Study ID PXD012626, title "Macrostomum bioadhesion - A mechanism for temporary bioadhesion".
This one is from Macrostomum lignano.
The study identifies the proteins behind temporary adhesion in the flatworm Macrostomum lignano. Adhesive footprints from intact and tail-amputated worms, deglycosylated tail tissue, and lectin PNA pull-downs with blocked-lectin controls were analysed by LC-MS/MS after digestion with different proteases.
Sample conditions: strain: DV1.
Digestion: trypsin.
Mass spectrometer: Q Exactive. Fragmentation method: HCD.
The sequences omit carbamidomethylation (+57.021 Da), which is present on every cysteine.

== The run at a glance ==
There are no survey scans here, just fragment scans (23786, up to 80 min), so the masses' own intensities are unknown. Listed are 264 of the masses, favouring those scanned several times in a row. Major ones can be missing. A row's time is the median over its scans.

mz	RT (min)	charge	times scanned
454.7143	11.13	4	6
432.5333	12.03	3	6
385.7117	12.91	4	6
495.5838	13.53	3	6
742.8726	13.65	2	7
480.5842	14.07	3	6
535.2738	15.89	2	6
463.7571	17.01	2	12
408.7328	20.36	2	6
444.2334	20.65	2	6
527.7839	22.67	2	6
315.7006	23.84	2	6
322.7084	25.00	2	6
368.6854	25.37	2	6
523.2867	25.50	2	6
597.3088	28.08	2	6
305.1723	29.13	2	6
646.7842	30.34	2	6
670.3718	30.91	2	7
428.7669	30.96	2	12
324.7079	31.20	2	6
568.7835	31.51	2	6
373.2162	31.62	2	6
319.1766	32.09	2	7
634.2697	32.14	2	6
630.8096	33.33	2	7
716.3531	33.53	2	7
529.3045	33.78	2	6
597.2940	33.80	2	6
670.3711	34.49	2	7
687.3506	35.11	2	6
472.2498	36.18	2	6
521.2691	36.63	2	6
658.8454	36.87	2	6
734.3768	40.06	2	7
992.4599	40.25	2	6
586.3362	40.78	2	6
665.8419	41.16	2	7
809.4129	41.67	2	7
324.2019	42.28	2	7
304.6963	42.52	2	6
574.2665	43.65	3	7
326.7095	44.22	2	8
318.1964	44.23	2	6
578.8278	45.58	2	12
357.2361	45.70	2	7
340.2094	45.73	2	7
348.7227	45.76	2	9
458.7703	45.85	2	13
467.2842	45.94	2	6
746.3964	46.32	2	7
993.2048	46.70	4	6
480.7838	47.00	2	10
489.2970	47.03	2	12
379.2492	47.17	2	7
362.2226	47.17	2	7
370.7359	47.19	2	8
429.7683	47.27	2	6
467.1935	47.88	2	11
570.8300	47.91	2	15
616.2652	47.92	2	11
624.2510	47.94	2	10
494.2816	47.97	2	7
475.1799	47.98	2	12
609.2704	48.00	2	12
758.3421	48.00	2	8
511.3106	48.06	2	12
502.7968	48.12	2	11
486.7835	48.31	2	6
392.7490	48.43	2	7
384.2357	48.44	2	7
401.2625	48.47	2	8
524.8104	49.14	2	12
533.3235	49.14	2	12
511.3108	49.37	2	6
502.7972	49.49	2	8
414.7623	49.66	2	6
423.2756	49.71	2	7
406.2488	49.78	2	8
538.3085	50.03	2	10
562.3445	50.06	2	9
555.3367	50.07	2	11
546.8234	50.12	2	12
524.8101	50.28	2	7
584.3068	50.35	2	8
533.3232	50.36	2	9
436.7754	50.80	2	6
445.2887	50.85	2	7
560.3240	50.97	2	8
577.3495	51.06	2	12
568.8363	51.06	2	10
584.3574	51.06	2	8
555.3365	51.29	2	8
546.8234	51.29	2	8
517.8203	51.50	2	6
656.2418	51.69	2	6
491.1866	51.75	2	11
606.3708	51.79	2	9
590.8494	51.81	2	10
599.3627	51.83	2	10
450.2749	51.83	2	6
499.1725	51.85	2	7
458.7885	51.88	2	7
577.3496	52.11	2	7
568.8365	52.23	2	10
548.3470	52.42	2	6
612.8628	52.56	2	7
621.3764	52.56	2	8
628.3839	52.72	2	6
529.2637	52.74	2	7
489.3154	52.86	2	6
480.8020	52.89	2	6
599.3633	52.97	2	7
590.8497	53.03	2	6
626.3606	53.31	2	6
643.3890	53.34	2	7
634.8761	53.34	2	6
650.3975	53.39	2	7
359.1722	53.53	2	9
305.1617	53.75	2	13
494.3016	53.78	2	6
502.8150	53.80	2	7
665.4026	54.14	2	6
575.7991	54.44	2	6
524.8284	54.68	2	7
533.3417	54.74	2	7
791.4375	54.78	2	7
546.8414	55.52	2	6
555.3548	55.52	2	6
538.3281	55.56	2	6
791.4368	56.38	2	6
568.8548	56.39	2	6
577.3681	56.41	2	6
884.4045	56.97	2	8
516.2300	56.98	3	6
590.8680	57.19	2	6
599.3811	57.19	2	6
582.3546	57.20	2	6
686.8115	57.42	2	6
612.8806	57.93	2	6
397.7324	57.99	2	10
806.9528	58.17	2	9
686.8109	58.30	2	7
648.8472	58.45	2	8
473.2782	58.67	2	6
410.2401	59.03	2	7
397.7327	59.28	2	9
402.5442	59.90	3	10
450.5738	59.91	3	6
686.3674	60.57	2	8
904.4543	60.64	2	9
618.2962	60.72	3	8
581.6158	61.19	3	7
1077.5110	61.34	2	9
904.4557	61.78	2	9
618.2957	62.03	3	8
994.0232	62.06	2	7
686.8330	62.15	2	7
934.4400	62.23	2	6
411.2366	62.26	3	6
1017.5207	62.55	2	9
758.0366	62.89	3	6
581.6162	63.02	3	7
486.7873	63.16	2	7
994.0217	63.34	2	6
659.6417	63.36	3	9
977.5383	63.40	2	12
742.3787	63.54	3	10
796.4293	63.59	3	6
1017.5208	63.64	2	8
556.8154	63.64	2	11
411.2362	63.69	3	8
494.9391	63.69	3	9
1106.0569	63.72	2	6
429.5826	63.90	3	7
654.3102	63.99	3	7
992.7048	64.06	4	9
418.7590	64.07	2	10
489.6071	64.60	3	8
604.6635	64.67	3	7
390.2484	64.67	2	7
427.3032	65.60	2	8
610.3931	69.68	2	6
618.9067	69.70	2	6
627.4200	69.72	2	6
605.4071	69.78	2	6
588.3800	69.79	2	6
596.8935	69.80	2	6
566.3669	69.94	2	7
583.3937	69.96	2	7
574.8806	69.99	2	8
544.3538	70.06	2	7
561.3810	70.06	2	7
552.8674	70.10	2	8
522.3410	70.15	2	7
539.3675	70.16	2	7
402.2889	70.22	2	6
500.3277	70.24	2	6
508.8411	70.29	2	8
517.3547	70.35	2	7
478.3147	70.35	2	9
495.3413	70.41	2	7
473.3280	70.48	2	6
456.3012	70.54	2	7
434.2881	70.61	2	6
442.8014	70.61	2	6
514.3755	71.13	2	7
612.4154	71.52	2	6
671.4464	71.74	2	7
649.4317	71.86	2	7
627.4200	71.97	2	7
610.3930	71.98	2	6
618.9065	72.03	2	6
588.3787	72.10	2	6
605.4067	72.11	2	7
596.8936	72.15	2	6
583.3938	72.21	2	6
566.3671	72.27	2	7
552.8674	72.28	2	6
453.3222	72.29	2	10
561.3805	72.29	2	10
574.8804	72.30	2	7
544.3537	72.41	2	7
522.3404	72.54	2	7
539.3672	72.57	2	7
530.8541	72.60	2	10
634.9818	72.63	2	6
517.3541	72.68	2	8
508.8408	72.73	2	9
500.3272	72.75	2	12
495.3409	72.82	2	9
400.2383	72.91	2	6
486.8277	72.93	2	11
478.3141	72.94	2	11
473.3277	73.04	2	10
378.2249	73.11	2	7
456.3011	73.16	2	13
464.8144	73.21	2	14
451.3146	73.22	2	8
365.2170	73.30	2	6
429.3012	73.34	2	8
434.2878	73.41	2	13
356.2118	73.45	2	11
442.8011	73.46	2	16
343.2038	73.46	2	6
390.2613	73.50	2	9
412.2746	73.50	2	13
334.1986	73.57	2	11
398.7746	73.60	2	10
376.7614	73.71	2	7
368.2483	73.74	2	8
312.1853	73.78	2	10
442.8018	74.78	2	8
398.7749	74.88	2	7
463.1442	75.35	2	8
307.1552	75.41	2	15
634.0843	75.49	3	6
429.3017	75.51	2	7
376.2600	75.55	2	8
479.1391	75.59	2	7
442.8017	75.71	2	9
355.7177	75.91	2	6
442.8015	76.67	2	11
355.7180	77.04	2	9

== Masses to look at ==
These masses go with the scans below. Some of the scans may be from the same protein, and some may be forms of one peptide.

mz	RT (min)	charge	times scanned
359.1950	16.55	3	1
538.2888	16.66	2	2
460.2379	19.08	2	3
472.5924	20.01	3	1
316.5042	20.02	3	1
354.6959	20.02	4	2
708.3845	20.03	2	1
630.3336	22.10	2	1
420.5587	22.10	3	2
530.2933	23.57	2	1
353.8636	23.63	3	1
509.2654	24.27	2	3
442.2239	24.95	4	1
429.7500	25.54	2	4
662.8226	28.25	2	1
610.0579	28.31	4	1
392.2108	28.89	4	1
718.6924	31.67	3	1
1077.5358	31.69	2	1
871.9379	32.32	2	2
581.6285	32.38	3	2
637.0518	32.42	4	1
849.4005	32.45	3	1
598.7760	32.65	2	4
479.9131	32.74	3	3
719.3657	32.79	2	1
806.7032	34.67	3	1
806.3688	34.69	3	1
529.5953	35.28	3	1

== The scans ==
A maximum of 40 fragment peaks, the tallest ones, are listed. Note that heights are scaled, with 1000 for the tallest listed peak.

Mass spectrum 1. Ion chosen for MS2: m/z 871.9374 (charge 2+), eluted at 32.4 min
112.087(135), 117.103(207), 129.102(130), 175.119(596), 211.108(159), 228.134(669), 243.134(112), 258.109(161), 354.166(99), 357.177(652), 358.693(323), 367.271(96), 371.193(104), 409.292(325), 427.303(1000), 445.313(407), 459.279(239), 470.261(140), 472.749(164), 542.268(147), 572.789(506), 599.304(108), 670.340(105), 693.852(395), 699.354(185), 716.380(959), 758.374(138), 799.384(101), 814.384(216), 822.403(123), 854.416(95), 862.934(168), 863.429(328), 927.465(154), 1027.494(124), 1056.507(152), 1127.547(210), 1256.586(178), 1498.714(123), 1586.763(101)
Peptide: VQELEAELDQEQRR
Confidence in the match: 0.99
Source protein: Paramyosin (A0A1I8JI03)
Fragment annotation: y1 = 175.119, y3 = 459.279, y5 = 716.380, y7(2+) = 472.749, y9(2+) = 572.789, y11(2+) = 693.852, y12(2+) = 758.374, y13(2+) = 822.403, b2 = 228.134, b3 = 357.177, b4 = 470.261, b5 = 599.304, b6 = 670.340, b7 = 799.384, b9 = 1027.494, y5-NH3 = 699.354, y6-NH3 = 814.384, y7-NH3 = 927.465, y8-NH3 = 1056.507, y9-NH3 = 1127.547, y10-NH3 = 1256.586, y12-NH3 = 1498.714, b2-NH3 = 211.108, precursor-H2O(2+) = 862.934, precursor-NH3(2+) = 863.429, EL internal = 243.134, QE internal = 258.109, QEL internal = 371.193, QEQR internal = 542.268, R-NH3 immonium = 112.087

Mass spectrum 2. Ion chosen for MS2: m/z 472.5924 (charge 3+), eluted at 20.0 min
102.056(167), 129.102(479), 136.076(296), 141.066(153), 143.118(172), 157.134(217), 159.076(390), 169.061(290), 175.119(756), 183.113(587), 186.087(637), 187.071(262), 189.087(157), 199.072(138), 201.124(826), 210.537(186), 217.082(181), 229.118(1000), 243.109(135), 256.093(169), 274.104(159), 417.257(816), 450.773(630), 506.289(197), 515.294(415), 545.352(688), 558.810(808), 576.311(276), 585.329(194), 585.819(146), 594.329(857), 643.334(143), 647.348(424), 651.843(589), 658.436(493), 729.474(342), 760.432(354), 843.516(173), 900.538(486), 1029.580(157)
Peptide: LDASEGNALKGGKR
Confidence in the match: 0.99
Source protein: Paramyosin (A0A1I8JI03)
Fragment annotation: y1 = 175.119, y4 = 417.257, y5 = 545.352, y6 = 658.436, y7 = 729.474, y8 = 843.516, y9 = 900.538, y9(2+) = 450.773, y10 = 1029.580, y10(2+) = 515.294, y11(2+) = 558.810, y12(2+) = 594.329, y13(2+) = 651.843, b2 = 229.118, y10-H2O(2+) = 506.289, y12-H2O(2+) = 585.329, y12-NH3(2+) = 585.819, y13-NH3(2+) = 643.334, a2 = 201.124, AS-H2O internal = 141.066, AS internal = 159.076, NA internal = 186.087, DA internal = 187.071, SE-CO internal = 189.087, SE-H2O internal = 199.072, SE internal = 217.082, GNA internal = 243.109, DAS-H2O internal = 256.093, DAS internal = 274.104, E immonium = 102.056

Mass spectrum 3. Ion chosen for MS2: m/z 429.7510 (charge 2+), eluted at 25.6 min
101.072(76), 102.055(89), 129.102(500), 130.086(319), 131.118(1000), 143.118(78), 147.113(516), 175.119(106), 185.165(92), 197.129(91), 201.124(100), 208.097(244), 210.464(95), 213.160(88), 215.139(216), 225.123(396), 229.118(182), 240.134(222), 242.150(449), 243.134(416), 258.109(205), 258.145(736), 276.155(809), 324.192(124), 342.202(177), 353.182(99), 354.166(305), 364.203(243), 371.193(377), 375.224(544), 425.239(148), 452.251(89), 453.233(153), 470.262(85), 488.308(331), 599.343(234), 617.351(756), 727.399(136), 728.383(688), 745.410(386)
Peptide: LQELVEK
Confidence in the match: 0.99
Source protein: Paramyosin (A0A1I8JI03)
Fragment annotation: y1 = 147.113, y2 = 276.155, y3 = 375.224, y4 = 488.308, y5 = 617.351, y6 = 745.410, b2 = 242.150, b3 = 371.193, y1-H2O = 129.102, y1-NH3 = 130.086, y2-H2O = 258.145, y5-H2O = 599.343, y6-H2O = 727.399, y6-NH3 = 728.383, y6-H2O(2+) = 364.203, b2-NH3 = 225.123, b3-H2O = 353.182, b3-NH3 = 354.166, LV-CO internal = 185.165, VE-CO internal = 201.124, LV internal = 213.160, EL-CO internal = 215.139, VE internal = 229.118, EL internal = 243.134, QE internal = 258.109, ELV-H2O internal = 324.192, ELV internal = 342.202, QELV internal = 470.262, Q immonium = 101.072, E immonium = 102.055

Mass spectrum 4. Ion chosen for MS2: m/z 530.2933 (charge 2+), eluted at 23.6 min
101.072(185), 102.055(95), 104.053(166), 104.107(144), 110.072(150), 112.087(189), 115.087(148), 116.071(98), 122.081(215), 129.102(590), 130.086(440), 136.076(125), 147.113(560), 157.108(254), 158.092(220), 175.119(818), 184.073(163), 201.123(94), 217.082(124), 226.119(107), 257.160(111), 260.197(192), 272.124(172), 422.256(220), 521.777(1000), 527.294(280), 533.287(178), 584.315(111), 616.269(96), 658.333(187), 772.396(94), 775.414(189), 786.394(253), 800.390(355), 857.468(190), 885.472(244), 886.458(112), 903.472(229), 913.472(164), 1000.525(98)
Peptide: RQLEMQVR
Confidence in the match: 0.99
Source protein: Paramyosin (A0A1I8JI03)
Fragment annotation: y1 = 175.119, y4 = 533.287, y6 = 775.414, y7 = 903.472, b4 = 527.294, b5 = 658.333, b6 = 786.394, y1-H2O = 157.108, y1-NH3 = 158.092, y2-NH3 = 257.160, precursor-NH3(2+) = 521.777, Q immonium = 101.072, E immonium = 102.055, M immonium = 104.053, R-NH3 immonium = 112.087

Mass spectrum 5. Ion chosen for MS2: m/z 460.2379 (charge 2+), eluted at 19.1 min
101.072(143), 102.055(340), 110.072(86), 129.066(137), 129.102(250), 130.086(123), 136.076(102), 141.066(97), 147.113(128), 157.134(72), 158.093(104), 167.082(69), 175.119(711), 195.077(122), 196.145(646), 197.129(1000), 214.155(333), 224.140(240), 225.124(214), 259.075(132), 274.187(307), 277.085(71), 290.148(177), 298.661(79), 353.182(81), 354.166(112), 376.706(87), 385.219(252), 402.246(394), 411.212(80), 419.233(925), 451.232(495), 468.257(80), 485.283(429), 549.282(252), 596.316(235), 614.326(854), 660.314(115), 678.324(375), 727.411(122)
Peptide: QLEM[Oxidation]QVR
Confidence in the match: 0.99
Source protein: Paramyosin (A0A1I8JI03)
Fragment annotation: y1 = 175.119, y2 = 274.187, y3 = 402.246, y4 = 549.282, y5 = 678.324, y1-NH3 = 158.093, y3-NH3 = 385.219, y4-CH4SO = 485.283, y5-CH4SO = 614.326, y5-H2O = 660.314, y6-CH4SO = 727.411, b2-H2O = 224.140, b2-NH3 = 225.124, b3-H2O = 353.182, b3-NH3 = 354.166, a1 = 101.072, a2 = 214.155, precursor-H2O(2+) = 451.232, E immonium = 102.055

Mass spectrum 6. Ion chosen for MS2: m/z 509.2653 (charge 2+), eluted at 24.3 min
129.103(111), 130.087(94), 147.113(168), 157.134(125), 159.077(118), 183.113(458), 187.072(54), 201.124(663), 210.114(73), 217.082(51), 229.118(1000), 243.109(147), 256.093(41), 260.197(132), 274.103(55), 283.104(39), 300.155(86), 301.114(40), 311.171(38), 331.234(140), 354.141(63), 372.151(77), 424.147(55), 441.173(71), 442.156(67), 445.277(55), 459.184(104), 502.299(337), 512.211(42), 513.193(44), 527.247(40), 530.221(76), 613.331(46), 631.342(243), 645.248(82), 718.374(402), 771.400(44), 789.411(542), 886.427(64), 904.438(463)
Compared with scan 2, this peptide measures about 398.24 Da lighter. Recurring here: scan 2's b2. Moved by the same mass: that scan's y5 to 147.113 (y1 here), y6 to 260.197 (y2 here), y7 to 331.234 (y3 here), y8 to 445.277 (y4 here), y9 to 502.299 (y5 here).
Peptide: LDASEGNALK
Confidence in the match: 0.99
Source protein: Paramyosin (A0A1I8JI03)
Fragment annotation: y1 = 147.113, y2 = 260.197, y3 = 331.234, y4 = 445.277, y5 = 502.299, y6 = 631.342, y7 = 718.374, y8 = 789.411, y9 = 904.438, b2 = 229.118, b3 = 300.155, y1-H2O = 129.103, y1-NH3 = 130.087, y6-H2O = 613.331, y8-H2O = 771.400, y9-H2O = 886.427, a2 = 201.124, AS internal = 159.077, DA internal = 187.072, SE internal = 217.082, GNA internal = 243.109, DAS-H2O internal = 256.093, DAS internal = 274.103, EGN-H2O internal = 283.104, EGN internal = 301.114, EGNA internal = 372.151

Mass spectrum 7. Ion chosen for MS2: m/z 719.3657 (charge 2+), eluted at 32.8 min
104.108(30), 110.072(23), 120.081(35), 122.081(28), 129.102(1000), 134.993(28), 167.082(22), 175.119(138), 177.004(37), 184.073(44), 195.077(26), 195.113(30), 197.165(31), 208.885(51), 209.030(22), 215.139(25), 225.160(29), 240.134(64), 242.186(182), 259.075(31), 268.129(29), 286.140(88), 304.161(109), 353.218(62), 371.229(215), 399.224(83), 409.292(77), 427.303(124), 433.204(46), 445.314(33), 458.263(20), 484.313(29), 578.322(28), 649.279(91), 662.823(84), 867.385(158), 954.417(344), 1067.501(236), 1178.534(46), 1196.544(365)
Peptide: LKELSFASEEER
Confidence in the match: 0.99
Source protein: Paramyosin (A0A1I8JI03)
Fragment annotation: y1 = 175.119, y2 = 304.161, y3 = 433.204, y5 = 649.279, y7 = 867.385, y8 = 954.417, y9 = 1067.501, y10 = 1196.544, y11(2+) = 662.823, b2 = 242.186, b3 = 371.229, b4 = 484.313, y10-H2O = 1178.534, b2-NH3 = 225.160, b3-H2O = 353.218, KELS internal = 458.263, F immonium = 120.081

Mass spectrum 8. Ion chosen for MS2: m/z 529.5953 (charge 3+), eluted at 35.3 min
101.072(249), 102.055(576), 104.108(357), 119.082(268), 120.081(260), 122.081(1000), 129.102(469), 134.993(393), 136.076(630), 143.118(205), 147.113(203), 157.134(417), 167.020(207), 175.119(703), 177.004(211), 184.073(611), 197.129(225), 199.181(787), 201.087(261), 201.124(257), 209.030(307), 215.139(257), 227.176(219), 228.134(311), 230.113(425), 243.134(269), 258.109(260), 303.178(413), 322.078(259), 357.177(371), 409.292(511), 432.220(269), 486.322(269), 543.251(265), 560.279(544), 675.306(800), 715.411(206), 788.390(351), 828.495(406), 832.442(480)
Relative to scan 1, this peptide measures about 156.10 Da lighter. Recurring here: scan 1's b2, b3 and y1. Moved by the same mass: scan 1's y3 to 303.178 (y2 here), y5 to 560.279 (y4 here).
Peptide: VQELEAELDQEQR
Confidence in the match: 0.99
Source protein: Paramyosin (A0A1I8JI03)
Fragment annotation: y1 = 175.119, y2 = 303.178, y3 = 432.220, y4 = 560.279, y5 = 675.306, y6 = 788.390, b2 = 228.134, b3 = 357.177, y4-NH3 = 543.251, Q immonium = 101.072, E immonium = 102.055

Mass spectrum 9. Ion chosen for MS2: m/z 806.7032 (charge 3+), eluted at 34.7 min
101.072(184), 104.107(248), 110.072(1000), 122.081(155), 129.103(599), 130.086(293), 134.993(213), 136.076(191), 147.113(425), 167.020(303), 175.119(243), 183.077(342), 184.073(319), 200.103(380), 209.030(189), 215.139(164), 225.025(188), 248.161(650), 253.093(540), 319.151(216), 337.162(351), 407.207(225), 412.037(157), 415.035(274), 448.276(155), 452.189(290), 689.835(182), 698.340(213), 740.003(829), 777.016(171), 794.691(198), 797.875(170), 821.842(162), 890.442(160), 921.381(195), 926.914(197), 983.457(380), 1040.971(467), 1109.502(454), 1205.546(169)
Peptide: AQHDLEESEERADMAEQSLTK picked at isotope +1
Confidence in the match: 0.99
Source protein: Paramyosin (A0A1I8JI03)
Fragment annotation: y1 = 147.113, y2 = 248.161, y4 = 448.276, y12(2+) = 689.835, y14(2+) = 797.875, y16(2+) = 926.914, y17(2+) = 983.457, y18(2+) = 1040.971, y19(2+) = 1109.502, y19(3+) = 740.003, b2 = 200.103, b3 = 337.162, b4 = 452.189, b16(2+) = 921.381, y1-H2O = 129.103, y1-NH3 = 130.086, b2-NH3 = 183.077, b3-H2O = 319.151, LT internal = 215.139, HD internal = 253.093, Q immonium = 101.072, H immonium = 110.072

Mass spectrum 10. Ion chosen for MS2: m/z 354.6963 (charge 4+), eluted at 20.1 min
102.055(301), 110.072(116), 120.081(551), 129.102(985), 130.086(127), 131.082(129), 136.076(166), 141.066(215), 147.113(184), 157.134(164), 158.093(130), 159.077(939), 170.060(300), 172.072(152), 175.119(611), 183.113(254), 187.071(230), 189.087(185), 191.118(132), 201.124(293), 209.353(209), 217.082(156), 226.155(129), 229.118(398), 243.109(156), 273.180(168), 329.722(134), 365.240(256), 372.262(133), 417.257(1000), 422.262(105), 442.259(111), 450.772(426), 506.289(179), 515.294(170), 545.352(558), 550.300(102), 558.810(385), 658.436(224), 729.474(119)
The same neutral mass as scan 2, in a different charge state and at about the same time. Shared peaks include that scan's y1, y4, y5, y6, y7, y9(2+), y10(2+) and y11(2+).
Peptide: LDASEGNALKGGKR
Confidence in the match: 0.99
Source protein: Paramyosin (A0A1I8JI03)
Fragment annotation: y1 = 175.119, y4 = 417.257, y5 = 545.352, y5(2+) = 273.180, y6 = 658.436, y6(2+) = 329.722, y7 = 729.474, y7(2+) = 365.240, y8(2+) = 422.262, y9(2+) = 450.772, y10(2+) = 515.294, y11(2+) = 558.810, b2 = 229.118, y1-NH3 = 158.093, y9-NH3(2+) = 442.259, y10-H2O(2+) = 506.289, y11-NH3(2+) = 550.300, a2 = 201.124, AS-CO internal = 131.082, AS-H2O internal = 141.066, AS internal = 159.077, GN internal = 172.072, DA internal = 187.071, SE-CO internal = 189.087, SE internal = 217.082, GNA internal = 243.109, E immonium = 102.055

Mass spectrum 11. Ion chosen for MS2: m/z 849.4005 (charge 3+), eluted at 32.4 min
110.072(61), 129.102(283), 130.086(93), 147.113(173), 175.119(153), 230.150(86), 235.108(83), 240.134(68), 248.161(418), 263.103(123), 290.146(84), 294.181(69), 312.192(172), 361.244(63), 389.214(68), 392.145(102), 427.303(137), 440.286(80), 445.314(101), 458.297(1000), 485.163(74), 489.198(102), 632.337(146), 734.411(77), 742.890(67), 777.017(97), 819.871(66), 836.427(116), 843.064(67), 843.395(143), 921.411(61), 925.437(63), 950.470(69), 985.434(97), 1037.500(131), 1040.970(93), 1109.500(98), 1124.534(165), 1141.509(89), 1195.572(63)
Peptide: KAQHDLEESEERADMAEQSLTK picked at isotope +1
Confidence in the match: 0.90
Source protein: Paramyosin (A0A1I8JI03)
Fragment annotation: y1 = 147.113, y2 = 248.161, y3 = 361.244, y18(2+) = 1040.970, y19(2+) = 1109.500, b14(2+) = 819.871, b17(2+) = 985.434, y1-H2O = 129.102, y1-NH3 = 130.086, y2-H2O = 230.150, precursor-H2O(3+) = 843.064, precursor-NH3(3+) = 843.395, H immonium = 110.072

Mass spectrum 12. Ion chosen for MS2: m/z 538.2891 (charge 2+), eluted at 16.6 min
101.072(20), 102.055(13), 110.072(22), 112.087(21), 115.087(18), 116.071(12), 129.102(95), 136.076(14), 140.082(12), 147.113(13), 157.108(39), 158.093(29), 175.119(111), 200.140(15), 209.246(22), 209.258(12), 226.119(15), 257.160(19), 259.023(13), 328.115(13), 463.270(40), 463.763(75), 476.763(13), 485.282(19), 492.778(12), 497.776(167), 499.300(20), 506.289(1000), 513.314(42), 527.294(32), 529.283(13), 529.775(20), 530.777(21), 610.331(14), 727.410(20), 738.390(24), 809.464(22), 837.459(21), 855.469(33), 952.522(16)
Peptide: RQLEM[Oxidation]QVR
Confidence in the match: 0.90
Source protein: Paramyosin (A0A1I8JI03)
Fragment annotation: y1 = 175.119, b4 = 527.294, y1-H2O = 157.108, y1-NH3 = 158.093, y2-NH3 = 257.160, y4-CH4SO = 485.282, y6-CH4SO = 727.410, y7-CH4SO = 855.469, b5-CH4SO = 610.331, b6-CH4SO = 738.390, b7-CH4SO = 837.459, a4 = 499.300, precursor-CH4SO(2+) = 506.289, precursor-H2O(2+) = 529.283, precursor-NH3(2+) = 529.775, Q immonium = 101.072, E immonium = 102.055, R-NH3 immonium = 112.087

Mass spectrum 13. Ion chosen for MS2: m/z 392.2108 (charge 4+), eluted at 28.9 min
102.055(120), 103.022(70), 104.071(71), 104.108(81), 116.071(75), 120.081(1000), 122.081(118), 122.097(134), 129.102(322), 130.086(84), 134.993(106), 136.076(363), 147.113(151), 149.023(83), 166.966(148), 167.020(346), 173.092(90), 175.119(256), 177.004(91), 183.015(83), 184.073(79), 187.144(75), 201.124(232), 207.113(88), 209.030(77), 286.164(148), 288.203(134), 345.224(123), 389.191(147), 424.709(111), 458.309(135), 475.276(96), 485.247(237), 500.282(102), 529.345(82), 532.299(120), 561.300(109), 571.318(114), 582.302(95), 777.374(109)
Peptide: LKELSFASEEERK
Confidence in the match: 0.90
Source protein: Paramyosin (A0A1I8JI03)
Fragment annotation: y1 = 147.113, y4 = 561.300, y6 = 777.374, y6(2+) = 389.191, y7(2+) = 424.709, y1-H2O = 129.102, y1-NH3 = 130.086, E immonium = 102.055, F immonium = 120.081

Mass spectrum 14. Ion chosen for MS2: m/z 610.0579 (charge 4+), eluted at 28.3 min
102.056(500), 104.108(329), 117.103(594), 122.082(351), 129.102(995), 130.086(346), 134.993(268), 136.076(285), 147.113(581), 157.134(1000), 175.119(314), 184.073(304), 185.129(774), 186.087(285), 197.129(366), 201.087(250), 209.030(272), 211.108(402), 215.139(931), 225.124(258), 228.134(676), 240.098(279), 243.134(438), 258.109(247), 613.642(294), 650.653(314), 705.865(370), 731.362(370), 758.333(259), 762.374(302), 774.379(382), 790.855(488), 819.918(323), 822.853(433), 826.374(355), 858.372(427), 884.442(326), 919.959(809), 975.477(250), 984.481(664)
Peptide: VQELEAELDAEQRRHQETQK
Confidence in the match: 0.45
Lower-ranked matches: VQELEAELDQEQRRHQETAK (confidence 0.40)
Different peptides fit this precursor.
Fragment annotation, taking the likeliest candidate: y1 = 147.113, y11(2+) = 705.865, y13(2+) = 819.918, y14(2+) = 884.442, y15(2+) = 919.959, y15(3+) = 613.642, y16(2+) = 984.481, b2 = 228.134, y1-H2O = 129.102, y1-NH3 = 130.086, y16-H2O(2+) = 975.477, b2-NH3 = 211.108, E immonium = 102.056

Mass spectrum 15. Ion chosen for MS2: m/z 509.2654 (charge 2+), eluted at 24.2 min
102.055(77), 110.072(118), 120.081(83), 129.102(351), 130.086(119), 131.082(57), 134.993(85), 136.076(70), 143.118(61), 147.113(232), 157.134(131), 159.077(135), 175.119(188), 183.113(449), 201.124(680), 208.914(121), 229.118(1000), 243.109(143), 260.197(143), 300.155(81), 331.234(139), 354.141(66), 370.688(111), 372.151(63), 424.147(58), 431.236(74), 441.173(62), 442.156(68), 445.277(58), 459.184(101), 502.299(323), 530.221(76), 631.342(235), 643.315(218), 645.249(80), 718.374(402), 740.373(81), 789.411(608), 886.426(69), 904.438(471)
The same precursor as scan 6 and at about the same time. Recurring here: that scan's y2, y3, y4, y5, y6, y7, y8 and y9.
Peptide: LDASEGNALK
Confidence in the match: 0.99
Source protein: Paramyosin (A0A1I8JI03)
Fragment annotation: y1 = 147.113, y2 = 260.197, y3 = 331.234, y4 = 445.277, y5 = 502.299, y6 = 631.342, y7 = 718.374, y8 = 789.411, y9 = 904.438, b2 = 229.118, b3 = 300.155, y1-H2O = 129.102, y1-NH3 = 130.086, y9-H2O = 886.426, a2 = 201.124, AS-CO internal = 131.082, AS internal = 159.077, GNA internal = 243.109, EGNA internal = 372.151, E immonium = 102.055

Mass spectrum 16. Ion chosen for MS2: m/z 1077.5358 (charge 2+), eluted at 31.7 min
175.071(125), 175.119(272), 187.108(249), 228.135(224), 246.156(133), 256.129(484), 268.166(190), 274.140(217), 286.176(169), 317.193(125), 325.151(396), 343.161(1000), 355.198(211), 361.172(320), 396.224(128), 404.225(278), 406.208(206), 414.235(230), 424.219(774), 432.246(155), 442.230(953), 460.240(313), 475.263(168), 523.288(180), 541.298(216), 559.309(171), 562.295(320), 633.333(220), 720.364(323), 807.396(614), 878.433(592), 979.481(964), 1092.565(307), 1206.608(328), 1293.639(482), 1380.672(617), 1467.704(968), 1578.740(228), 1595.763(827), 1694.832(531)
Peptide: SSVSVVQSSSNLTASSASASAAR
Confidence in the match: 0.99
Source protein: Paramyosin (A0A1I8JI03)
Fragment annotation: y1 = 175.119, y2 = 246.156, y3 = 317.193, y4 = 404.225, y5 = 475.263, y6 = 562.295, y7 = 633.333, y8 = 720.364, y9 = 807.396, y10 = 878.433, y11 = 979.481, y12 = 1092.565, y13 = 1206.608, y14 = 1293.639, y15 = 1380.672, y16 = 1467.704, y17 = 1595.763, y18 = 1694.832, b2 = 175.071, b3 = 274.140, b4 = 361.172, b5 = 460.240, b6 = 559.309, y17-NH3 = 1578.740, b3-H2O = 256.129, b4-H2O = 343.161, b5-H2O = 442.230, b6-H2O = 541.298, a5 = 432.246, SV internal = 187.108, VQ internal = 228.135, VSV-H2O internal = 268.166, VSV internal = 286.176, SVVQ internal = 414.235

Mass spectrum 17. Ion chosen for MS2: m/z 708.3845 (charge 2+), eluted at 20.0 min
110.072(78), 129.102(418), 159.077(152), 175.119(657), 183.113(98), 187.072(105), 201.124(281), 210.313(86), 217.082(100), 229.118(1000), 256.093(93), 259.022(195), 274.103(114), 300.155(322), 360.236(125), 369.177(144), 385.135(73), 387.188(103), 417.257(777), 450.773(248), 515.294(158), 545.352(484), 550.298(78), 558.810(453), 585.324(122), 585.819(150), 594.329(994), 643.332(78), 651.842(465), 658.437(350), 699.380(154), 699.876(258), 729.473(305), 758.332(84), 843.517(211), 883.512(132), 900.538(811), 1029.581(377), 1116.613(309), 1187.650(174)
The same neutral mass as scan 2, in a different charge state and at about the same time. Recurring here: that scan's y8, y9, y9(2+), y10, y10(2+), y11(2+), y12(2+) and y13(2+).
Peptide: LDASEGNALKGGKR
Confidence in the match: 0.99
Source protein: Paramyosin (A0A1I8JI03)
Fragment annotation: y1 = 175.119, y3 = 360.236, y4 = 417.257, y5 = 545.352, y6 = 658.437, y7 = 729.473, y8 = 843.517, y9 = 900.538, y9(2+) = 450.773, y10 = 1029.581, y10(2+) = 515.294, y11 = 1116.613, y11(2+) = 558.810, y12 = 1187.650, y12(2+) = 594.329, y13(2+) = 651.842, b2 = 229.118, b3 = 300.155, b4 = 387.188, b8 = 758.332, y9-NH3 = 883.512, y11-NH3(2+) = 550.298, y12-H2O(2+) = 585.324, y12-NH3(2+) = 585.819, y13-NH3(2+) = 643.332, b4-H2O = 369.177, a2 = 201.124, precursor-H2O(2+) = 699.380, precursor-NH3(2+) = 699.876, AS internal = 159.077, DA internal = 187.072, SE internal = 217.082, DAS-H2O internal = 256.093, DAS internal = 274.103

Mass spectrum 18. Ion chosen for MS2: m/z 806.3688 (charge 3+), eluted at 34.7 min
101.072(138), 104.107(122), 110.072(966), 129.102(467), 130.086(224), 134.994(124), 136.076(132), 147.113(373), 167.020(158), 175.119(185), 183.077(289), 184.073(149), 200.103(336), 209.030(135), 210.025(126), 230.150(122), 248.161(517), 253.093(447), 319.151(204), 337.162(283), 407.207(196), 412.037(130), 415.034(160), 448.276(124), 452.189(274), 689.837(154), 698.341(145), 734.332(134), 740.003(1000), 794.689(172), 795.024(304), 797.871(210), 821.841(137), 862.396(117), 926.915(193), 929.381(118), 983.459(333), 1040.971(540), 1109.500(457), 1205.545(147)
Peptide: AQHDLEESEERADMAEQSLTK
Confidence in the match: 0.99
Source protein: Paramyosin (A0A1I8JI03)
Fragment annotation: y1 = 147.113, y2 = 248.161, y4 = 448.276, y12(2+) = 689.837, y14(2+) = 797.871, y15(2+) = 862.396, y16(2+) = 926.915, y17(2+) = 983.459, y18(2+) = 1040.971, y19(2+) = 1109.500, y19(3+) = 740.003, b2 = 200.103, b3 = 337.162, b4 = 452.189, y1-H2O = 129.102, y1-NH3 = 130.086, y2-H2O = 230.150, b2-NH3 = 183.077, b3-H2O = 319.151, HD internal = 253.093, Q immonium = 101.072, H immonium = 110.072

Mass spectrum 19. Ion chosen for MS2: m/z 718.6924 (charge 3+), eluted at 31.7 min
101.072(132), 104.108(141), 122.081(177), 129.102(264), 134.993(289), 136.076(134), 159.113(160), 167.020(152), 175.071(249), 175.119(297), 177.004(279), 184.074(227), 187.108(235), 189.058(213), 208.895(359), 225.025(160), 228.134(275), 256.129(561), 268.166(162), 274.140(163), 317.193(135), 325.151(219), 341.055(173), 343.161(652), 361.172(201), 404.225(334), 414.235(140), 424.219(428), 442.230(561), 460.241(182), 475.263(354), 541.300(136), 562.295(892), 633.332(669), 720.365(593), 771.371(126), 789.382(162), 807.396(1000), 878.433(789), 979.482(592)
The same neutral mass as scan 16, at another charge and at about the same time. Shared peaks include that scan's y4, y5, y6, y7, y8, y9, y10 and y11.
Peptide: SSVSVVQSSSNLTASSASASAAR
Confidence in the match: 0.99
Source protein: Paramyosin (A0A1I8JI03)
Fragment annotation: y1 = 175.119, y3 = 317.193, y4 = 404.225, y5 = 475.263, y6 = 562.295, y7 = 633.332, y8 = 720.365, y9 = 807.396, y10 = 878.433, y11 = 979.482, b2 = 175.071, b3 = 274.140, b4 = 361.172, b5 = 460.241, y9-H2O = 789.382, b3-H2O = 256.129, b4-H2O = 343.161, b5-H2O = 442.230, b6-H2O = 541.300, SV-CO internal = 159.113, SV internal = 187.108, VQ internal = 228.134, SVVQ internal = 414.235, Q immonium = 101.072

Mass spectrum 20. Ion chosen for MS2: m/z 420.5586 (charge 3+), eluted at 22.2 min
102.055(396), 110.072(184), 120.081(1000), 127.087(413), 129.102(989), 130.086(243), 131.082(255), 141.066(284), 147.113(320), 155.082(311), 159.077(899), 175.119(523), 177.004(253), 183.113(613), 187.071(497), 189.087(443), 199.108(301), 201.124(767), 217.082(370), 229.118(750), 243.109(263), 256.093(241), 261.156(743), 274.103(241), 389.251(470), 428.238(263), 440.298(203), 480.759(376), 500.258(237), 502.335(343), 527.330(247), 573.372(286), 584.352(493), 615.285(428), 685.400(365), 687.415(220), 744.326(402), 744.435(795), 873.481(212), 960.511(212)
Compared with scan 17, the neutral mass is about 156.10 Da lighter. The peaks in common include scan 17's b2. Shifted by that mass: scan 17's y4 to 261.156 (y3 here), y5 to 389.251 (y4 here), y6 to 502.335 (y5 here), y7 to 573.372 (y6 here), y8 to 687.415 (y7 here).
Peptide: LDASEGNALKGGK
Confidence in the match: 0.99
Source protein: Paramyosin (A0A1I8JI03)
Fragment annotation: y1 = 147.113, y3 = 261.156, y3(2+) = 131.082, y4 = 389.251, y5 = 502.335, y6 = 573.372, y7 = 687.415, y8 = 744.435, y9 = 873.481, y10 = 960.511, y10(2+) = 480.759, b2 = 229.118, b10(2+) = 500.258, y1-H2O = 129.102, y1-NH3 = 130.086, y9-H2O(2+) = 428.238, a2 = 201.124, GNA internal = 243.109, DAS-H2O internal = 256.093, DAS internal = 274.103, E immonium = 102.055

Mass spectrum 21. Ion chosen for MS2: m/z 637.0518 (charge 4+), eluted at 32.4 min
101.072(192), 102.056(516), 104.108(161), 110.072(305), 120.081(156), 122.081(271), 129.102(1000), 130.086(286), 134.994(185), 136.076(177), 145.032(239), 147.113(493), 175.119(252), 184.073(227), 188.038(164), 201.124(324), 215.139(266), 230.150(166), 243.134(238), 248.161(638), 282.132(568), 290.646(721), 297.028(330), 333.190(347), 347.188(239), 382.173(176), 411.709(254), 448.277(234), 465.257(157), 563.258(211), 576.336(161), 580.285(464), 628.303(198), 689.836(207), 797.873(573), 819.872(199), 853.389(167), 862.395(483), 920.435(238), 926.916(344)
Compared with scan 18, this peptide measures about 128.09 Da heavier. Recurring here: that scan's y1, y2, y4, y12(2+), y14(2+), y15(2+) and y16(2+). Moved by the same mass: that scan's b3 to 465.257 (b4 here), b4 to 580.285 (b5 here).
Peptide: KAQHDLEESEERADMAEQSLTK
Confidence in the match: 0.99
Source protein: Paramyosin (A0A1I8JI03)
Fragment annotation: y1 = 147.113, y2 = 248.161, y4 = 448.277, y5 = 576.336, y12(2+) = 689.836, y14(2+) = 797.873, y15(2+) = 862.395, y16(2+) = 926.916, b4 = 465.257, b5 = 580.285, b5(2+) = 290.646, b6(2+) = 347.188, b7(2+) = 411.709, b14(2+) = 819.872, y1-H2O = 129.102, y1-NH3 = 130.086, y2-H2O = 230.150, y15-H2O(2+) = 853.389, b5-NH3 = 563.258, b5-NH3(2+) = 282.132, SL internal = 201.124, LT internal = 215.139, LE internal = 243.134, Q immonium = 101.072, E immonium = 102.056, H immonium = 110.072

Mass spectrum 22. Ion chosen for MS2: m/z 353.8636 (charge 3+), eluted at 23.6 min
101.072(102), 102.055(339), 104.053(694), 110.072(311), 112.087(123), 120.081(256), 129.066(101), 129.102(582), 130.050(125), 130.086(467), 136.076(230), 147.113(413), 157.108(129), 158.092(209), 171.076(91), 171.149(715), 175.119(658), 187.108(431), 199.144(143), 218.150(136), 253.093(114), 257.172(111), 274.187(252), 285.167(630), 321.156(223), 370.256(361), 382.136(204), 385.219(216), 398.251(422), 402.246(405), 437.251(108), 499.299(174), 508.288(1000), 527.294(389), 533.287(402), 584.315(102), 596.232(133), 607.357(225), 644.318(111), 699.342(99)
The same neutral mass as scan 4, at another charge and at about the same time. The peaks in common include scan 4's b4, y1 and y4.
Peptide: RQLEMQVR
Confidence in the match: 0.99
Source protein: Paramyosin (A0A1I8JI03)
Fragment annotation: y1 = 175.119, y2 = 274.187, y3 = 402.246, y4 = 533.287, b2 = 285.167, b3 = 398.251, b4 = 527.294, y1-H2O = 157.108, y1-NH3 = 158.092, y3-NH3 = 385.219, y5-H2O = 644.318, b5-NH3(2+) = 321.156, a2 = 257.172, a3 = 370.256, a4 = 499.299, Q immonium = 101.072, E immonium = 102.055, M immonium = 104.053, R-NH3 immonium = 112.087

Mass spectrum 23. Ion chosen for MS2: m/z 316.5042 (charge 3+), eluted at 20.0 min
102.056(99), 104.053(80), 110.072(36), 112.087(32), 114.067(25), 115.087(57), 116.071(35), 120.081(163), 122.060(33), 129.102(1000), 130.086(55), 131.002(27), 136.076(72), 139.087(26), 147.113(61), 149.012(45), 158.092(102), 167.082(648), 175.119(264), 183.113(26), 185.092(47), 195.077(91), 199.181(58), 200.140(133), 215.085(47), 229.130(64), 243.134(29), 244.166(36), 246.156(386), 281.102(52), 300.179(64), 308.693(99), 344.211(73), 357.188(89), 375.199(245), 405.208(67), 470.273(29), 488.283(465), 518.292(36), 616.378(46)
Peptide: EMAKLEAR
Confidence in the match: 0.99
Source protein: Paramyosin (A0A1I8JI03)
Fragment annotation: y1 = 175.119, y2 = 246.156, y3 = 375.199, y4 = 488.283, y5 = 616.378, y5(2+) = 308.693, y6(2+) = 344.211, y1-NH3 = 158.092, y2-NH3 = 229.130, y3-H2O = 357.188, y4-H2O = 470.273, y5-NH3(2+) = 300.179, a1 = 102.056, AK internal = 200.140, LE internal = 243.134, M immonium = 104.053, R-NH3 immonium = 112.087

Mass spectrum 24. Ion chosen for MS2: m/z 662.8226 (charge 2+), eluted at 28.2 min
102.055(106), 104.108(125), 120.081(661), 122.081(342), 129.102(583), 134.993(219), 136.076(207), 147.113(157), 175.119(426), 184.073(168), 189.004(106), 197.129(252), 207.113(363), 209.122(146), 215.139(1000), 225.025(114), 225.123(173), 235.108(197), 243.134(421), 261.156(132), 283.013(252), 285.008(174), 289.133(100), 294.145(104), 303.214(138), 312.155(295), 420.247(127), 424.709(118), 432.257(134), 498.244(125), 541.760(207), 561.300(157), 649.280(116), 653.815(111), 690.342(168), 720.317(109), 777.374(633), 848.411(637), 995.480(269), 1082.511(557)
Relative to scan 13, the neutral mass is about 241.18 Da lighter. Recurring here: scan 13's y1, y4, y6 and y7(2+).
Peptide: ELSFASEEERK
Confidence in the match: 0.99
Source protein: Paramyosin (A0A1I8JI03)
Fragment annotation: y1 = 147.113, y2 = 303.214, y3 = 432.257, y4 = 561.300, y5 = 690.342, y6 = 777.374, y7 = 848.411, y7(2+) = 424.709, y8 = 995.480, y8(2+) = 498.244, y9 = 1082.511, y9(2+) = 541.760, b2 = 243.134, y1-H2O = 129.102, b2-H2O = 225.123, b3-H2O = 312.155, a1 = 102.055, a2 = 215.139, precursor-H2O(2+) = 653.815, SF-CO internal = 207.113, SF internal = 235.108, F immonium = 120.081

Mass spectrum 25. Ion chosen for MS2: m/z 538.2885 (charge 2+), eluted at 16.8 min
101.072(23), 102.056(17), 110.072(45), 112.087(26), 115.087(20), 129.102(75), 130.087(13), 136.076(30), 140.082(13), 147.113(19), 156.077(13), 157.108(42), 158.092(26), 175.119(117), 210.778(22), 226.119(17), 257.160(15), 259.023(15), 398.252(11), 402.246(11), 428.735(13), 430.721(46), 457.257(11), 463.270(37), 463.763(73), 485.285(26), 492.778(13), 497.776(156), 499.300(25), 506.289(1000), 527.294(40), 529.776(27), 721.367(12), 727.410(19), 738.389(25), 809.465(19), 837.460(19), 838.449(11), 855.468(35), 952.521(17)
Relative to scan 22, the neutral mass is about 15.99 Da heavier. Shared peaks include scan 22's b3, b4, y1 and y3.
Peptide: RQLEM[Oxidation]QVR
Confidence in the match: 0.90
Source protein: Paramyosin (A0A1I8JI03)
Fragment annotation: y1 = 175.119, y3 = 402.246, b3 = 398.252, b4 = 527.294, y1-H2O = 157.108, y1-NH3 = 158.092, y2-NH3 = 257.160, y4-CH4SO = 485.285, y6-CH4SO = 727.410, y7-CH4SO = 855.468, b6-CH4SO = 738.389, b7-CH4SO = 837.460, a4 = 499.300, precursor-CH4SO(2+) = 506.289, precursor-NH3(2+) = 529.776, Q immonium = 101.072, E immonium = 102.056, R-NH3 immonium = 112.087

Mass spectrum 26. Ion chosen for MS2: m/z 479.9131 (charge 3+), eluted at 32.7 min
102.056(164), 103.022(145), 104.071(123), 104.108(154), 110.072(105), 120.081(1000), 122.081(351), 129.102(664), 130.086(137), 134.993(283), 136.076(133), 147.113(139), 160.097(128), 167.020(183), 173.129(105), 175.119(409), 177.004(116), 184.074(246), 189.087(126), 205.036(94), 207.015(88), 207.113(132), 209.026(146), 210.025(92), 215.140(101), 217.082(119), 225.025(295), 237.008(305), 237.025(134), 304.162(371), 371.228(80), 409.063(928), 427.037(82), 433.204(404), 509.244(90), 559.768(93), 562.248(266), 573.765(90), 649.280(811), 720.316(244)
Same neutral mass as scan 7, at another charge and at about the same time. The peaks in common include scan 7's b3, y1, y2, y3 and y5.
Peptide: LKELSFASEEER
Confidence in the match: 0.98
Source protein: Paramyosin (A0A1I8JI03)
Fragment annotation: y1 = 175.119, y2 = 304.162, y3 = 433.204, y4 = 562.248, y5 = 649.280, y6 = 720.316, b3 = 371.228, E immonium = 102.056, F immonium = 120.081

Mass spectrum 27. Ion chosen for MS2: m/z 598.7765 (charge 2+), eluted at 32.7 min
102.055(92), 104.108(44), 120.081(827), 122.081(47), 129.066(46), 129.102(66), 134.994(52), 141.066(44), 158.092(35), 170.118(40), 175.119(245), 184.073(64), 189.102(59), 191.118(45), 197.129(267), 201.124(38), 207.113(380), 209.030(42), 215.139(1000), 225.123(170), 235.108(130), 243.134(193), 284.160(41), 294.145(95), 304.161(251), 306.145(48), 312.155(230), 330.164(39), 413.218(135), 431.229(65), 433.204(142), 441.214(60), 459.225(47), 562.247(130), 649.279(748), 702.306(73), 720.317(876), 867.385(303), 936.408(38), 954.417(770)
Against scan 24, this peptide measures about 128.09 Da lighter. Recurring here: that scan's b2. Moved by the same mass: that scan's y2 to 175.119 (y1 here), y3 to 304.161 (y2 here), y4 to 433.204 (y3 here), y5 to 562.247 (y4 here), y6 to 649.279 (y5 here).
Peptide: ELSFASEEER
Confidence in the match: 0.99
Source protein: Paramyosin (A0A1I8JI03)
Fragment annotation: y1 = 175.119, y2 = 304.161, y3 = 433.204, y4 = 562.247, y5 = 649.279, y6 = 720.317, y7 = 867.385, y8 = 954.417, b2 = 243.134, b3 = 330.164, y1-NH3 = 158.092, y6-H2O = 702.306, y8-H2O = 936.408, b2-H2O = 225.123, b3-H2O = 312.155, b4-H2O = 459.225, a1 = 102.055, a2 = 215.139, LS internal = 201.124, SF-CO internal = 207.113, SF internal = 235.108, SFA internal = 306.145, F immonium = 120.081

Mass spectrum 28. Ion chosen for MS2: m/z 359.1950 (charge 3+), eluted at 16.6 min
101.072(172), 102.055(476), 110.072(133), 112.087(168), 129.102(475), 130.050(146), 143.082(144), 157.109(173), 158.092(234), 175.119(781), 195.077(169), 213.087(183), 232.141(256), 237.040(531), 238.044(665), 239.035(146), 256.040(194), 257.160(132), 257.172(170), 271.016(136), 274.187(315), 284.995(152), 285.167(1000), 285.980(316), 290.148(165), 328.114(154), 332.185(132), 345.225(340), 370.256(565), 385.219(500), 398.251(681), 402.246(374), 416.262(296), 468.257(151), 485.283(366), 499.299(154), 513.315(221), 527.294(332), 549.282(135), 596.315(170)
The same neutral mass as scan 25, at another charge and at about the same time. The peaks in common include that scan's b3, b4, y1 and y3.
Peptide: RQLEM[Oxidation]QVR
Confidence in the match: 0.99
Source protein: Paramyosin (A0A1I8JI03)
Fragment annotation: y1 = 175.119, y2 = 274.187, y3 = 402.246, y4 = 549.282, b2 = 285.167, b3 = 398.251, b4 = 527.294, y1-H2O = 157.109, y1-NH3 = 158.092, y2-NH3 = 257.160, y3-NH3 = 385.219, y4-CH4SO = 485.283, a2 = 257.172, a3 = 370.256, a4 = 499.299, Q immonium = 101.072, E immonium = 102.055, R-NH3 immonium = 112.087

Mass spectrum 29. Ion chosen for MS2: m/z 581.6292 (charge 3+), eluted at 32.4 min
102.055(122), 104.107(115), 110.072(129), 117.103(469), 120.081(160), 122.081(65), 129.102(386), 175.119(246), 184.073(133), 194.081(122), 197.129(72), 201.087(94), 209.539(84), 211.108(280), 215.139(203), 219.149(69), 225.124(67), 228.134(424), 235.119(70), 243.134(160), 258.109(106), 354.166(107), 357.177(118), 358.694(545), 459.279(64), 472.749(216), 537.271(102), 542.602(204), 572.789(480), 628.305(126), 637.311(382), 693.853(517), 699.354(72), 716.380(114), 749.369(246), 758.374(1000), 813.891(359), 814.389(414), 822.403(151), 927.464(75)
Same neutral mass as scan 1, at another charge and at about the same time. The peaks in common include that scan's y1, y3, y5, y7(2+), y9(2+), y11(2+), y12(2+) and y13(2+).
Peptide: VQELEAELDQEQRR
Confidence in the match: 0.99
Source protein: Paramyosin (A0A1I8JI03)
Fragment annotation: y1 = 175.119, y3 = 459.279, y5 = 716.380, y5(2+) = 358.694, y7(2+) = 472.749, y8(2+) = 537.271, y9(2+) = 572.789, y10(2+) = 637.311, y11(2+) = 693.853, y12(2+) = 758.374, y13(2+) = 822.403, b2 = 228.134, b3 = 357.177, y5-NH3 = 699.354, y7-NH3 = 927.464, y10-H2O(2+) = 628.305, y12-H2O(2+) = 749.369, y13-NH3(2+) = 813.891, b2-NH3 = 211.108, EA internal = 201.087, EL-CO internal = 215.139, EL-H2O internal = 225.124, EL internal = 243.134, QE internal = 258.109, E immonium = 102.055, y13-NH3(2+) isotope = 814.389

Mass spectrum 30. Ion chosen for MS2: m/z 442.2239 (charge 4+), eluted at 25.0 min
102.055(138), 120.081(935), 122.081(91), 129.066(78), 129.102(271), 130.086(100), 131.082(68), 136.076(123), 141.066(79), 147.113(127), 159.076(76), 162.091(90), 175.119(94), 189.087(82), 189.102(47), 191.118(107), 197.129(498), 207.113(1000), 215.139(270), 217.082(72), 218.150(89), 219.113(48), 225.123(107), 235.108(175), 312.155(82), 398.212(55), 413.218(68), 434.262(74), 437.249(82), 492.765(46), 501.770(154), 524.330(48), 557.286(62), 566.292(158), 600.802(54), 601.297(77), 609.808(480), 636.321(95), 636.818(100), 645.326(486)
Peptide: ELSFASEEERKNQAK
Confidence in the match: 0.99
Source protein: Paramyosin (A0A1I8JI03)
Fragment annotation: y1 = 147.113, y2 = 218.150, y7(2+) = 437.249, y8(2+) = 501.770, y9(2+) = 566.292, y10(2+) = 609.808, y11(2+) = 645.326, y1-H2O = 129.102, y1-NH3 = 130.086, y8-H2O(2+) = 492.765, y9-H2O(2+) = 557.286, y10-H2O(2+) = 600.802, y10-NH3(2+) = 601.297, y11-H2O(2+) = 636.321, y11-NH3(2+) = 636.818, b2-H2O = 225.123, b3-H2O = 312.155, a1 = 102.055, a2 = 215.139, AS-CO internal = 131.082, AS-H2O internal = 141.066, AS internal = 159.076, SE-CO internal = 189.087, FA-CO internal = 191.118, SF-CO internal = 207.113, SE internal = 217.082, FA internal = 219.113, SF internal = 235.108, F immonium = 120.081

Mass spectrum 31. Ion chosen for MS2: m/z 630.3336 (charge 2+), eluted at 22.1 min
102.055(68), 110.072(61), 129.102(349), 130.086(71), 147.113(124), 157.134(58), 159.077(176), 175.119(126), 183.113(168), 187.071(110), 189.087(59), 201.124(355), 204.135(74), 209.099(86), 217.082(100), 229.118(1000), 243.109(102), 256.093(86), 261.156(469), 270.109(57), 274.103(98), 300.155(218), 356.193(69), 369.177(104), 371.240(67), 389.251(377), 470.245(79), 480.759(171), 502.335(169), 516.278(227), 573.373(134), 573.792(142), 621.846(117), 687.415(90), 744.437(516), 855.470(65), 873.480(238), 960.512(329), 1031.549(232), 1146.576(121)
The same neutral mass as scan 20, at another charge and at about the same time. The peaks in common include that scan's y4, y5, y6, y7, y8, y9, y10 and y10(2+).
Peptide: LDASEGNALKGGK
Confidence in the match: 0.99
Source protein: Paramyosin (A0A1I8JI03)
Fragment annotation: y1 = 147.113, y2 = 204.135, y3 = 261.156, y4 = 389.251, y5 = 502.335, y6 = 573.373, y7 = 687.415, y8 = 744.437, y9 = 873.480, y10 = 960.512, y10(2+) = 480.759, y11 = 1031.549, y11(2+) = 516.278, y12 = 1146.576, y12(2+) = 573.792, b2 = 229.118, b3 = 300.155, y1-H2O = 129.102, y1-NH3 = 130.086, y4-H2O = 371.240, y9-H2O = 855.470, b4-H2O = 369.177, a2 = 201.124, AS internal = 159.077, DA internal = 187.071, SE-CO internal = 189.087, SE internal = 217.082, GNA internal = 243.109, DAS-H2O internal = 256.093, DAS internal = 274.103, GNAL internal = 356.193, E immonium = 102.055

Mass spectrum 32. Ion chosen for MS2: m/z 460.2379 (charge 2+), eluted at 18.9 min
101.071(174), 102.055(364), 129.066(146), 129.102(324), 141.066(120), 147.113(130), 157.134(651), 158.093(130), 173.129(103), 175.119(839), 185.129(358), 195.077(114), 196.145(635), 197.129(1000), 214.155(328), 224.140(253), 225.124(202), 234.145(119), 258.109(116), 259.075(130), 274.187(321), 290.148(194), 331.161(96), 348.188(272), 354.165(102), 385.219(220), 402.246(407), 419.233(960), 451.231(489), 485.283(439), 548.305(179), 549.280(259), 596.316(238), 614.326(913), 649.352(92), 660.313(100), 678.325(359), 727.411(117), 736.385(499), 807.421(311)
The same precursor as scan 5 and at about the same time. The peaks in common include scan 5's y1, y2, y3, y4 and y5.
Peptide: QLEM[Oxidation]QVR
Confidence in the match: 0.99
Source protein: Paramyosin (A0A1I8JI03)
Fragment annotation: y1 = 175.119, y2 = 274.187, y3 = 402.246, y4 = 549.280, y5 = 678.325, y1-NH3 = 158.093, y3-NH3 = 385.219, y4-CH4SO = 485.283, y5-CH4SO = 614.326, y5-H2O = 660.313, y6-CH4SO = 727.411, b2-H2O = 224.140, b2-NH3 = 225.124, b3-NH3 = 354.165, a1 = 101.071, a2 = 214.155, precursor-H2O(2+) = 451.231, E immonium = 102.055

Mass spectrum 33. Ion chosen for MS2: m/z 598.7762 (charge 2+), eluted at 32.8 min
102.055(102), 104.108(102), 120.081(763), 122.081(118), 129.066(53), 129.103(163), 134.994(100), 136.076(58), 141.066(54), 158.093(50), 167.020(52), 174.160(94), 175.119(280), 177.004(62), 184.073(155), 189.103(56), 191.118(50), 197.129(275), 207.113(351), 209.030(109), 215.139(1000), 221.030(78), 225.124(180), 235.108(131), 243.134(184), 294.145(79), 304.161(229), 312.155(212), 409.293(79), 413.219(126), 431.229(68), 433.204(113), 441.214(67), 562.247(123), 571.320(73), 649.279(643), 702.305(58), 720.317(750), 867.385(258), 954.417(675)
Same precursor as scan 27 and at about the same time. The peaks in common include that scan's y1, y2, y3, y4, y5, y6, y7 and y8.
Peptide: ELSFASEEER
Confidence in the match: 0.99
Source protein: Paramyosin (A0A1I8JI03)
Fragment annotation: y1 = 175.119, y2 = 304.161, y3 = 433.204, y4 = 562.247, y5 = 649.279, y6 = 720.317, y7 = 867.385, y8 = 954.417, b2 = 243.134, y1-NH3 = 158.093, y6-H2O = 702.305, b2-H2O = 225.124, b3-H2O = 312.155, a1 = 102.055, a2 = 215.139, SF-CO internal = 207.113, SF internal = 235.108, F immonium = 120.081

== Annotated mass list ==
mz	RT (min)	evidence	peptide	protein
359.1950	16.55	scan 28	RQLEM[Oxidation]QVR	Paramyosin (A0A1I8JI03)
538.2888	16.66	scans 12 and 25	RQLEM[Oxidation]QVR	Paramyosin (A0A1I8JI03)
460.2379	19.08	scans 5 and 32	QLEM[Oxidation]QVR	Paramyosin (A0A1I8JI03)
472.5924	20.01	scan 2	LDASEGNALKGGKR	Paramyosin (A0A1I8JI03)
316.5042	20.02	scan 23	EMAKLEAR	Paramyosin (A0A1I8JI03)
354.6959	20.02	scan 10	LDASEGNALKGGKR	Paramyosin (A0A1I8JI03)
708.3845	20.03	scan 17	LDASEGNALKGGKR	Paramyosin (A0A1I8JI03)
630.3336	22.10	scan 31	LDASEGNALKGGK	Paramyosin (A0A1I8JI03)
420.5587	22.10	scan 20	LDASEGNALKGGK	Paramyosin (A0A1I8JI03)
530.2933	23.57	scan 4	RQLEMQVR	Paramyosin (A0A1I8JI03)
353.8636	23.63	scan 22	RQLEMQVR	Paramyosin (A0A1I8JI03)
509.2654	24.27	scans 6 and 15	LDASEGNALK	Paramyosin (A0A1I8JI03)
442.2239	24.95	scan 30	ELSFASEEERKNQAK	Paramyosin (A0A1I8JI03)
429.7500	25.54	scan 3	LQELVEK	Paramyosin (A0A1I8JI03)
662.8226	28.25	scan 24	ELSFASEEERK	Paramyosin (A0A1I8JI03)
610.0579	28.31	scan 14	VQELEAELDAEQRRHQETQK (only a guess)	-
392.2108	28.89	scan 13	LKELSFASEEERK	Paramyosin (A0A1I8JI03)
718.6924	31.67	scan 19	SSVSVVQSSSNLTASSASASAAR	Paramyosin (A0A1I8JI03)
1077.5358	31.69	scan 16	SSVSVVQSSSNLTASSASASAAR	Paramyosin (A0A1I8JI03)
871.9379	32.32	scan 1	VQELEAELDQEQRR	Paramyosin (A0A1I8JI03)
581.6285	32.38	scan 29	VQELEAELDQEQRR	Paramyosin (A0A1I8JI03)
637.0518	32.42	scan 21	KAQHDLEESEERADMAEQSLTK	Paramyosin (A0A1I8JI03)
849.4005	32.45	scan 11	KAQHDLEESEERADMAEQSLTK picked at isotope +1	Paramyosin (A0A1I8JI03)
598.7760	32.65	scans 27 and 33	ELSFASEEER	Paramyosin (A0A1I8JI03)
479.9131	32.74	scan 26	LKELSFASEEER	Paramyosin (A0A1I8JI03)
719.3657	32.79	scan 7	LKELSFASEEER	Paramyosin (A0A1I8JI03)
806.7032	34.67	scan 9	AQHDLEESEERADMAEQSLTK picked at isotope +1	Paramyosin (A0A1I8JI03)
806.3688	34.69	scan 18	AQHDLEESEERADMAEQSLTK	Paramyosin (A0A1I8JI03)
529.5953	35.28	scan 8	VQELEAELDQEQR	Paramyosin (A0A1I8JI03)

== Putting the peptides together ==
- Scans 1, 2, 3, 4, 5, 6, 7, 8, 9, 10, 11, 12, 13, 15, 16, 17, 18, 19, 20, 21, 22, 23, 24, 25, 26, 27, 28, 29, 30, 31, 32 and 33: 17 peptides of Paramyosin (A0A1I8JI03). These scans cover residues 1810-1817, 1823-1858, 1873-1896, 1924-1945 and 1952-1974 of its 1988 residues.